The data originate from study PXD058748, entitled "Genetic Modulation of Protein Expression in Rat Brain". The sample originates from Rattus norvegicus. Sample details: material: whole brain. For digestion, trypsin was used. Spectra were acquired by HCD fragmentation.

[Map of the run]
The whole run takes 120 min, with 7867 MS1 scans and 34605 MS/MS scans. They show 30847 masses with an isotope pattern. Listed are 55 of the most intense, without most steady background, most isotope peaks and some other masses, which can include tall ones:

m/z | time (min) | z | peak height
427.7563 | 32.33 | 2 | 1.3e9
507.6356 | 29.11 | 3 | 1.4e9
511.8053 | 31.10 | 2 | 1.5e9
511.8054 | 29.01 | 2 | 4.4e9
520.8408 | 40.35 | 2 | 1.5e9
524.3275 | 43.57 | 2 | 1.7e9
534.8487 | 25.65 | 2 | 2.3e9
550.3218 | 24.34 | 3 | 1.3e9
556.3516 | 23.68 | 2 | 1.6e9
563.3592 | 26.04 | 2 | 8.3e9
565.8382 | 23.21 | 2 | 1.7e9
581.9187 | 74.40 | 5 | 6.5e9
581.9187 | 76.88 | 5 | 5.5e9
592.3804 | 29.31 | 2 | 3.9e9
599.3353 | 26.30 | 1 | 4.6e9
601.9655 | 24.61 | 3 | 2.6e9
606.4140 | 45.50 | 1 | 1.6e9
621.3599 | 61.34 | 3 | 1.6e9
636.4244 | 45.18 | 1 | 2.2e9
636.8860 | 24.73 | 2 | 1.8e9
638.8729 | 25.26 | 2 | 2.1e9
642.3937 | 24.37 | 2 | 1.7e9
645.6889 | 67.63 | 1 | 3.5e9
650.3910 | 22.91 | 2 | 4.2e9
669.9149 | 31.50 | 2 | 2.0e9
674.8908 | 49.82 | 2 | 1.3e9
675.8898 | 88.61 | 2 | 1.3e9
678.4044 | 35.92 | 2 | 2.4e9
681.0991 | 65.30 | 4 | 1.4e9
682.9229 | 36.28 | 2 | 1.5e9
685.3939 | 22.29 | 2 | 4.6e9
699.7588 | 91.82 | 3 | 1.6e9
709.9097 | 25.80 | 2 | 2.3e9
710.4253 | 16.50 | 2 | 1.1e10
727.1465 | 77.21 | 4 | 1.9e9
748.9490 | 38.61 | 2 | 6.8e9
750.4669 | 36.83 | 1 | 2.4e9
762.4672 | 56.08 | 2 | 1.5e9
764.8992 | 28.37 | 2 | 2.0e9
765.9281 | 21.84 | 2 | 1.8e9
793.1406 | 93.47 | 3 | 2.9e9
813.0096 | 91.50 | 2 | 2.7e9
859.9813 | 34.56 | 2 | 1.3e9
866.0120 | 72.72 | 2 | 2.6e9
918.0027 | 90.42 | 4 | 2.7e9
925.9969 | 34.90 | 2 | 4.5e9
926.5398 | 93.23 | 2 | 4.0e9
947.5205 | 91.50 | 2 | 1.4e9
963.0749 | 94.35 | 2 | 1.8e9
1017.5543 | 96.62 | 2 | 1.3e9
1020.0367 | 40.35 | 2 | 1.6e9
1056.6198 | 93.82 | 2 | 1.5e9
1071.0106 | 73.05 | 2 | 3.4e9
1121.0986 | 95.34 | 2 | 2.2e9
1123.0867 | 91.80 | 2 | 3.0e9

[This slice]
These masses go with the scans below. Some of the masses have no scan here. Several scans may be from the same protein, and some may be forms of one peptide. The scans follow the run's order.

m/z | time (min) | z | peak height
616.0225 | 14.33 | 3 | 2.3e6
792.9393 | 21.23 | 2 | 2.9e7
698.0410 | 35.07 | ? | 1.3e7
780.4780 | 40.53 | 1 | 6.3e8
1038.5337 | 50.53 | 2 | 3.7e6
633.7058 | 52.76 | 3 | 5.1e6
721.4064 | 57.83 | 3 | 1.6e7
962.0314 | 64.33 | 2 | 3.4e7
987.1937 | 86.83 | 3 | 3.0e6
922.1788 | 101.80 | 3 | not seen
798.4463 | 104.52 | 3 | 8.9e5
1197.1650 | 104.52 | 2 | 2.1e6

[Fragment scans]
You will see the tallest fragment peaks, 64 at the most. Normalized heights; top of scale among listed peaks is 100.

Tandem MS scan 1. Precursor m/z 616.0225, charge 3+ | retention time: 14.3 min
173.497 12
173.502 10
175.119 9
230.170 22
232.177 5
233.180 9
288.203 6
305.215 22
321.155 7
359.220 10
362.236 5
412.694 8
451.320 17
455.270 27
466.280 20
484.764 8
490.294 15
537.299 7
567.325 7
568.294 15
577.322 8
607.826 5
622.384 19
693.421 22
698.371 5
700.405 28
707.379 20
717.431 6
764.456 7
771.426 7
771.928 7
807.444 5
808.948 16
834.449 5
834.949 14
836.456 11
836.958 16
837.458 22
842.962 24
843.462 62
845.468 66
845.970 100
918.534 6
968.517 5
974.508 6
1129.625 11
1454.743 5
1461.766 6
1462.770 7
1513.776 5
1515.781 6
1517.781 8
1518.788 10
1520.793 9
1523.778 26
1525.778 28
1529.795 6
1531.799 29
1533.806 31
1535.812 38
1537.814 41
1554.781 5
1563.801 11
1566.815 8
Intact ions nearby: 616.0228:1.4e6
Marked peaks: 451.32: y1 | 622.38: y3 | 693.42: y4 | 764.46: y5 | 918.53: y7 | 1129.63: y9 | 362.24: b1 | 490.29: b3 | 717.43: b5 | 359.22: b5++ | 577.32: b10++ | 698.37: b13++ | 700.41: b5-NH3 | 968.52: b8-NH3 | 484.76: b8-NH3++ | 305.22: tag ion
Best hit: [TMTpro]-GGAARPNGPAAGNK[TMTpro]
ID confidence: 99%
Other possibilities: none

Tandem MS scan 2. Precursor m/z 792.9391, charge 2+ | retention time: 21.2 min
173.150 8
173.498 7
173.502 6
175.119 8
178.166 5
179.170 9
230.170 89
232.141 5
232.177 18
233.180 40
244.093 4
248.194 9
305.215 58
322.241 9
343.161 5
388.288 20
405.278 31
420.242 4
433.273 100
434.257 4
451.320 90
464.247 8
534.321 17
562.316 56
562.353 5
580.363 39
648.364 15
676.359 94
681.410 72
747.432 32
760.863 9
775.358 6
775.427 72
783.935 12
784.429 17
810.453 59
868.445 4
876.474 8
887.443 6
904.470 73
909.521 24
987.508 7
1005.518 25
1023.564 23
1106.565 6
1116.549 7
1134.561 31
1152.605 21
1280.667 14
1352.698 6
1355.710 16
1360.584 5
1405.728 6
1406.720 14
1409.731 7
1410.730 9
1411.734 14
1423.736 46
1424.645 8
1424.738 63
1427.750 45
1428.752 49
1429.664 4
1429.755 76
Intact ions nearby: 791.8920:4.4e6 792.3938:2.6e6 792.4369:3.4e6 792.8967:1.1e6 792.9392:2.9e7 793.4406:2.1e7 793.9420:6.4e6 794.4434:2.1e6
Marked peaks: 451.32: y1 | 580.36: y2 | 681.41: y3 | 810.45: y4 | 909.52: y5 | 1023.56: y6 | 1152.61: y7 | 433.27: b1 | 562.32: b2 | 676.36: b3 | 775.43: b4 | 904.47: b5 | 1005.52: b6 | 1134.56: b7 | 562.35: y2-H2O | 887.44: b5-NH3 | 987.51: b6-H2O | 1116.55: b7-H2O | 405.28: a1 | 534.32: a2 | 648.36: a3 | 747.43: a4 | 876.47: a5 | 1106.57: a7 | 783.94: p-H2O++ | 784.43: p-NH3++ | 244.09: EN internal | 343.16: ENV internal | 305.22: tag ion
Best hit: [TMTpro]-QENVETEK[TMTpro]
ID confidence: 99%
Other possibilities: none

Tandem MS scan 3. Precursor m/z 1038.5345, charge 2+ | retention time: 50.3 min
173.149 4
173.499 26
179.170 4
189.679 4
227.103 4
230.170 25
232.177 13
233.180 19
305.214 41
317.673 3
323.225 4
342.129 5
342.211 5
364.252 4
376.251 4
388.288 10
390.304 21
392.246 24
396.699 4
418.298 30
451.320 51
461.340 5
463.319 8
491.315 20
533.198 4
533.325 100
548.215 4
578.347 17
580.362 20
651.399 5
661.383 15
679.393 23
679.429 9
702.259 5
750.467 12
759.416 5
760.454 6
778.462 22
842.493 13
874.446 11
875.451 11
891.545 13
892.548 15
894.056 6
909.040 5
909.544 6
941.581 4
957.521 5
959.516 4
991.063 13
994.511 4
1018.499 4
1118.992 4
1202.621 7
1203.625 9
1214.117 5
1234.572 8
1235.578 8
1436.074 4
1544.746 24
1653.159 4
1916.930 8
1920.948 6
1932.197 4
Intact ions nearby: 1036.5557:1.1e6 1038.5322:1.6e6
Marked peaks: 451.32: y1 | 580.36: y2 | 679.43: y3 | 842.49: y4 | 957.52: y5 | 1202.62: y8 | 418.30: b1 | 533.33: b2 | 759.42: b4 | 874.45: b5 | 1018.50: b7 | 1234.57: b9 | 390.30: a1 | 342.13: DPE internal | 305.21: tag ion | 875.45: b5 isotope | 1203.63: y8 isotope | 1235.58: b9 isotope
Best hit: [TMTpro]-IDPEDGSTDYVEK[TMTpro]
ID confidence: 99%
Other possibilities: none

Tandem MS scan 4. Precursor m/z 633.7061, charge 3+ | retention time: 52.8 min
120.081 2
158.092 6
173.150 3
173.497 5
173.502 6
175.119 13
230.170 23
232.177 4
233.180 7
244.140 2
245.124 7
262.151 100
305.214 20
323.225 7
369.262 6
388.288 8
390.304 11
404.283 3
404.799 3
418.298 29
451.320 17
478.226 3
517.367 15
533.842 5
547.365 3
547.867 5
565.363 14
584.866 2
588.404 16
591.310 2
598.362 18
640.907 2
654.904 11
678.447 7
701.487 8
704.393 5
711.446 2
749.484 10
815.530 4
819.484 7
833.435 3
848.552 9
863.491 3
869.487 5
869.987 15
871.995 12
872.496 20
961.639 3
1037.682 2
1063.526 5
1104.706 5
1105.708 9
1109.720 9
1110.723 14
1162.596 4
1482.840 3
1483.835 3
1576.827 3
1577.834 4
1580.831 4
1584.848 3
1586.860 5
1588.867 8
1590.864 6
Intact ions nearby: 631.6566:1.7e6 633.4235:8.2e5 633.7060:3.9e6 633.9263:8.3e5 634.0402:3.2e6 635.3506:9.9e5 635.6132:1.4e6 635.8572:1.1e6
Marked peaks: 175.12: y1 | 262.15: y2 | 478.23: y4 | 591.31: y5 | 704.39: y6 | 833.44: y7 | 1063.53: y9 | 1162.60: y10 | 369.26: b1++ | 533.84: b4++ | 598.36: b5++ | 654.90: b6++ | 711.45: b7++ | 819.48: b9++ | 158.09: y1-NH3 | 244.14: y2-H2O | 245.12: y2-NH3 | 305.21: tag ion
Best hit: [TMTpro]-K[TMTpro]VTEELLTDSR
ID confidence: 99%
Other possibilities: none

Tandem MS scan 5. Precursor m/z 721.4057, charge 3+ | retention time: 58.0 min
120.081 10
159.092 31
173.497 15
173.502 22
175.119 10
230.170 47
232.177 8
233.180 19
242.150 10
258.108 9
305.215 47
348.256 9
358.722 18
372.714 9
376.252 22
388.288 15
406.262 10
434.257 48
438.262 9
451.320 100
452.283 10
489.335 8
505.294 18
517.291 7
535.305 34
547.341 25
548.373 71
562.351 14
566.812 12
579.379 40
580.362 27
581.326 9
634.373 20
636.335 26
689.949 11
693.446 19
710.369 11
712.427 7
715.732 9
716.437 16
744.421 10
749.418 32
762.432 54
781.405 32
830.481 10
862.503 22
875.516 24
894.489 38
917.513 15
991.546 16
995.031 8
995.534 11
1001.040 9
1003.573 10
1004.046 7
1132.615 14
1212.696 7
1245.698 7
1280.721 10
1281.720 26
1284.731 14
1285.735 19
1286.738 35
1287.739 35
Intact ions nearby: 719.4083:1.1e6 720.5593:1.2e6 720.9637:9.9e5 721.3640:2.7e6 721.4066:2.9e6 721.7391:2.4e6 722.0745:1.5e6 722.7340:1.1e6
Marked peaks: 451.32: y1 | 579.38: y2 | 716.44: y3 | 358.72: y3++ | 830.48: y4 | 917.51: y5 | 434.26: b1 | 547.34: b2 | 634.37: b3 | 762.43: b4 | 875.52: b5 | 1003.57: b6 | 1132.62: b7 | 1245.70: b8 | 562.35: y2-NH3 | 744.42: b4-H2O | 406.26: a1 | 715.73: p-NH3+++ | 305.22: tag ion
Best hit: [TMTpro]-ELSQLQELSNHQK[TMTpro]
ID confidence: 99%
Other possibilities: none

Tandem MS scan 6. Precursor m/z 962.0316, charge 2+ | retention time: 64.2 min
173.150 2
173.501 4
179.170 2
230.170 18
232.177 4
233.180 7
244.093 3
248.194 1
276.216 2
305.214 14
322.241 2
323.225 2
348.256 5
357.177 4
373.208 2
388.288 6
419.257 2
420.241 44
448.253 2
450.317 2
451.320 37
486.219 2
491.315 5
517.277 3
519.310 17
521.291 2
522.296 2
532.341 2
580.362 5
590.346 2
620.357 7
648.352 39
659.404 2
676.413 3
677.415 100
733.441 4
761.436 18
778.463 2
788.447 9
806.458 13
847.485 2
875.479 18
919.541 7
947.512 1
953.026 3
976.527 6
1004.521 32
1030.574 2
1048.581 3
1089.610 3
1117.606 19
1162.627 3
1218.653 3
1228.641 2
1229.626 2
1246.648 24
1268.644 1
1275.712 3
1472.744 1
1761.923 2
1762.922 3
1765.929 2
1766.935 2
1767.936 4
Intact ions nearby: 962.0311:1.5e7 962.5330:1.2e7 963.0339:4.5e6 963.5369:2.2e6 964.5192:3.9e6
Marked peaks: 451.32: y1 | 580.36: y2 | 677.42: y3 | 806.46: y4 | 919.54: y5 | 1048.58: y6 | 1162.63: y7 | 1275.71: y8 | 420.24: b1 | 519.31: b2 | 648.35: b3 | 761.44: b4 | 875.48: b5 | 1004.52: b6 | 1117.61: b7 | 1246.65: b8 | 1472.74: b10 | 659.40: y3-H2O | 788.45: y4-H2O | 1030.57: y6-H2O | 1228.64: b8-H2O | 1229.63: b8-NH3 | 491.32: a2 | 620.36: a3 | 733.44: a4 | 847.49: a5 | 976.53: a6 | 1089.61: a7 | 1218.65: a8 | 953.03: p-H2O++ | 244.09: NE internal | 357.18: ELN internal | 486.22: ELNE internal | 305.21: tag ion
Best hit: [TMTpro]-DVELNELEPEK[TMTpro]
ID confidence: 99%
Other possibilities: none

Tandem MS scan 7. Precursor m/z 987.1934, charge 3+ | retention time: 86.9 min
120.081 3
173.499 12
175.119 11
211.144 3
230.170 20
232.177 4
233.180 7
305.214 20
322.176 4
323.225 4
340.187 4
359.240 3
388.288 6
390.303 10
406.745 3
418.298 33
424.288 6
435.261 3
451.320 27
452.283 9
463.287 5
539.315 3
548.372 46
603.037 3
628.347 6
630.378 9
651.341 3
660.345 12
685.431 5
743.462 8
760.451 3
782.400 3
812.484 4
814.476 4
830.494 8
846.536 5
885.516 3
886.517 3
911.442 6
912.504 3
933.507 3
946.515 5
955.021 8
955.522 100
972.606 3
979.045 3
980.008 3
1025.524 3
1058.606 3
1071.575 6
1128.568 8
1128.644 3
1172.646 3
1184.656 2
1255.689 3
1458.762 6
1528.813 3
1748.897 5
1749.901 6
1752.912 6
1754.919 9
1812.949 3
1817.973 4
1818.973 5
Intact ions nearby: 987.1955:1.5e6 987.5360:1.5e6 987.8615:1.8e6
Marked peaks: 451.32: y1 | 548.37: y2 | 685.43: y3 | 814.48: y4 | 1071.58: y7 | 1184.66: y8 | 1255.69: y9 | 628.35: y9++ | 418.30: b1 | 630.38: b3 | 743.46: b4 | 830.49: b5 | 1058.61: b7 | 1172.65: b8 | 812.48: b5-H2O | 390.30: a1 | 305.21: tag ion
Best hit: [TMTpro]-LPDLSLDNM[Oxidation]IGQSAIAGEEHPK[TMTpro]
ID confidence: 99%
Other possibilities: none

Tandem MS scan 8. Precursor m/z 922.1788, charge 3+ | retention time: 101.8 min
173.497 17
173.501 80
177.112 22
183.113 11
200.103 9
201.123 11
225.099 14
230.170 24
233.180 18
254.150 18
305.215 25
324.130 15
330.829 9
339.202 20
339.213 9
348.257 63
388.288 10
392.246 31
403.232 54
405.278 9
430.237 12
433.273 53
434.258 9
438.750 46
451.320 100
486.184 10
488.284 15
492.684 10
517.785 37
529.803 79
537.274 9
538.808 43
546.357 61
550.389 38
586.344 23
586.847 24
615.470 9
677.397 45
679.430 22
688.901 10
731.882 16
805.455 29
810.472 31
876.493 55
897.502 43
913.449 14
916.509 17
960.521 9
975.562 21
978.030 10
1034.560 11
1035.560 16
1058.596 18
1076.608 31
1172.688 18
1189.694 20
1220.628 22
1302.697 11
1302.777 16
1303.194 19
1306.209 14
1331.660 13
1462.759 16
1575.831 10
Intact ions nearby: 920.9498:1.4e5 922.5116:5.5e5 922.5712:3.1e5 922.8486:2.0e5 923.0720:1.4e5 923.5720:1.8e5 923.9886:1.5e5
Marked peaks: 451.32: y1 | 550.39: y2 | 679.43: y3 | 810.47: y4 | 897.50: y5 | 1034.56: y6 | 517.79: y6++ | 1220.63: y8 | 1462.76: y10 | 731.88: y10++ | 1575.83: y11 | 433.27: b1 | 546.36: b2 | 677.40: b3 | 805.46: b4 | 876.49: b5 | 975.56: b6 | 1076.61: b7 | 1189.69: b8 | 1302.78: b9 | 978.03: b15++ | 1331.66: y9-H2O | 1035.56: y16-H2O++ | 1058.60: b7-H2O | 405.28: a1 | 916.51: p-NH3+++ | 183.11: VT-H2O internal | 200.10: QA internal | 201.12: VT internal | 225.10: HS internal | 324.13: GEH internal | 305.22: tag ion
Best hit: [TMTpro]-QIMQAVTLILEGEHSMEVK[TMTpro]
ID confidence: 99%
Other possibilities: none

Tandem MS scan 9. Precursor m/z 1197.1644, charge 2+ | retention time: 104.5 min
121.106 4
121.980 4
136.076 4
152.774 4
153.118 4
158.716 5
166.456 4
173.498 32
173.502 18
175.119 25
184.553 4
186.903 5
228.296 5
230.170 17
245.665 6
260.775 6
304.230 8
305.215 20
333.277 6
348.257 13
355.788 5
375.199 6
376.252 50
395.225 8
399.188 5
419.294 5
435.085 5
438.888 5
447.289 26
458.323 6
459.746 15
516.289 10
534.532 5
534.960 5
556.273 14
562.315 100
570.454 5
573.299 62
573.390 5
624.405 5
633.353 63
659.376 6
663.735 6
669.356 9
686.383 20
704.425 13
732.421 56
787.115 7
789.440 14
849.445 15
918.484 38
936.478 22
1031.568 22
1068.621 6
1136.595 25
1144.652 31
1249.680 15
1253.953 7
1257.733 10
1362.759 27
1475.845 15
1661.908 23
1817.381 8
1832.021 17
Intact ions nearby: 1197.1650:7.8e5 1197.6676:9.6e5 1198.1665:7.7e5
Marked peaks: 175.12: y1 | 375.20: y3 | 573.30: y5 | 686.38: y6 | 849.45: y7 | 936.48: y8 | 1136.60: y10 | 1249.68: y11 | 1362.76: y12 | 1475.85: y13 | 1661.91: y15 | 1832.02: y17 | 376.25: b1 | 447.29: b2 | 562.32: b3 | 633.35: b4 | 732.42: b5 | 789.44: b6 | 918.48: b7 | 1031.57: b8 | 1144.65: b9 | 1257.73: b10 | 556.27: y5-NH3 | 669.36: y6-NH3 | 348.26: a1 | 419.29: a2 | 704.43: a5 | 399.19: PTAE internal | 136.08: Imm-Y | 305.22: tag ion
Best hit: [TMTpro]-AADAVGEILLSLSYLPTAER
ID confidence: 99%
Other possibilities: none

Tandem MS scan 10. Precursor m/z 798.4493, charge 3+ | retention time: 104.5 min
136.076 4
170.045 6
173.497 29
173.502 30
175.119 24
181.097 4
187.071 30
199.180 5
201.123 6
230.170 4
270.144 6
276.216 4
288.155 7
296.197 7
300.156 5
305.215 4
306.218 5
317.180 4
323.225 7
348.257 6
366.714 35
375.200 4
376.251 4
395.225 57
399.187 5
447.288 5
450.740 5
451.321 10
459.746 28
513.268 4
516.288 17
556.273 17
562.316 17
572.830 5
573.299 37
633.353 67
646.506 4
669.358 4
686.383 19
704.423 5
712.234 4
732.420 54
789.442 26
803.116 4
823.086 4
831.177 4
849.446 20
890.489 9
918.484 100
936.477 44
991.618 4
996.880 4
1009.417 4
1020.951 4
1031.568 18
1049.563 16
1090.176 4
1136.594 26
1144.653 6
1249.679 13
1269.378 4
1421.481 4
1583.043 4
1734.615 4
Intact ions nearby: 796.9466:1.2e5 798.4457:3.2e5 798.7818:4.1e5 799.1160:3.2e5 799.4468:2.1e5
The same neutral mass as scan 9, in a different charge state and at about the same time. Shared peaks include scan 9's y1, y3, y5, y6, y7, y8, y10 and y11.
Marked peaks: 175.12: y1 | 375.20: y3 | 573.30: y5 | 686.38: y6 | 849.45: y7 | 936.48: y8 | 1049.56: y9 | 1136.59: y10 | 1249.68: y11 | 376.25: b1 | 447.29: b2 | 562.32: b3 | 633.35: b4 | 732.42: b5 | 789.44: b6 | 918.48: b7 | 1031.57: b8 | 1144.65: b9 | 556.27: y5-NH3 | 669.36: y6-NH3 | 348.26: a1 | 704.42: a5 | 890.49: a7 | 187.07: AD internal | 201.12: LS internal | 270.14: PTA internal | 288.16: SLS internal | 300.16: GEI internal | 399.19: PTAE internal | 136.08: Imm-Y | 305.22: tag ion
Best hit: [TMTpro]-AADAVGEILLSLSYLPTAER
ID confidence: 99%
Other possibilities: none

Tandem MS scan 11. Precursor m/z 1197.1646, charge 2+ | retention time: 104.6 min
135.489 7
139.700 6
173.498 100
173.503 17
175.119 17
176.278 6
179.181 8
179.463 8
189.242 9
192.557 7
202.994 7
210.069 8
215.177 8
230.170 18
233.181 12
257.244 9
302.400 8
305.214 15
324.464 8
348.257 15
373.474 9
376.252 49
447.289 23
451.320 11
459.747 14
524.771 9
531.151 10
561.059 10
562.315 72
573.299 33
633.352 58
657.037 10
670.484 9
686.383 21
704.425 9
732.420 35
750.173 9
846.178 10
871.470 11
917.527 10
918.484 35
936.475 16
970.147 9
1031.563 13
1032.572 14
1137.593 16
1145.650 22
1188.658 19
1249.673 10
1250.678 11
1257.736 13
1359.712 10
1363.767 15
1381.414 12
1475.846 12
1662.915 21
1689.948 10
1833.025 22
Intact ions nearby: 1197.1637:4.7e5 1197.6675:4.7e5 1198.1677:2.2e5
The same precursor as scan 9 and at about the same time. Recurring here: scan 9's b8, b10, y1, y5, y6, y8, y11 and y13.
Marked peaks: 175.12: y1 | 573.30: y5 | 686.38: y6 | 936.48: y8 | 1249.67: y11 | 1475.85: y13 | 376.25: b1 | 447.29: b2 | 562.32: b3 | 633.35: b4 | 732.42: b5 | 918.48: b7 | 1031.56: b8 | 1257.74: b10 | 1689.95: b14-H2O | 348.26: a1 | 704.43: a5 | 1188.66: p-NH3++ | 305.21: tag ion | 1032.57: b8 isotope | 1250.68: y11 isotope
Best hit: [TMTpro]-AADAVGEILLSLSYLPTAER
ID confidence: 99%
Other possibilities: none

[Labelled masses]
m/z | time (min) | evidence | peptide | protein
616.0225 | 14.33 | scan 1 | [TMTpro]-GGAARPNGPAAGNK[TMTpro] | Rab5c
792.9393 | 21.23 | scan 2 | [TMTpro]-QENVETEK[TMTpro] | Kif5c
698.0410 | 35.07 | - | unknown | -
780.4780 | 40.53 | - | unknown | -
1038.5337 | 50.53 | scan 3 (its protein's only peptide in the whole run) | [TMTpro]-IDPEDGSTDYVEK[TMTpro] | RCG21059 (A6KDI7) (rests on one peptide)
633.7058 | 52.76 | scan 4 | [TMTpro]-K[TMTpro]VTEELLTDSR | Srp68
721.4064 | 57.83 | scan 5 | [TMTpro]-ELSQLQELSNHQK[TMTpro] | Kif5c
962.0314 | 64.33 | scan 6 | [TMTpro]-DVELNELEPEK[TMTpro] | Slc3a2
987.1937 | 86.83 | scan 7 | [TMTpro]-LPDLSLDNM[Oxidation]IGQSAIAGEEHPK[TMTpro] | Wdr11
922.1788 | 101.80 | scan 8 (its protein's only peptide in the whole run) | [TMTpro]-QIMQAVTLILEGEHSMEVK[TMTpro] | Armc8 (rests on one peptide)
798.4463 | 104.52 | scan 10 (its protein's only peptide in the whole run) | [TMTpro]-AADAVGEILLSLSYLPTAER | Syt12 (rests on one peptide)
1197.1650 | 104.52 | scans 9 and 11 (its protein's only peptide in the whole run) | [TMTpro]-AADAVGEILLSLSYLPTAER | Syt12 (rests on one peptide)

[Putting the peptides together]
- Scans 2 and 5: 2 peptides of Kinesin heavy chain isoform 5C (Kif5c, P56536). These scans cover residues 215-222 and 531-543 of its 955 residues.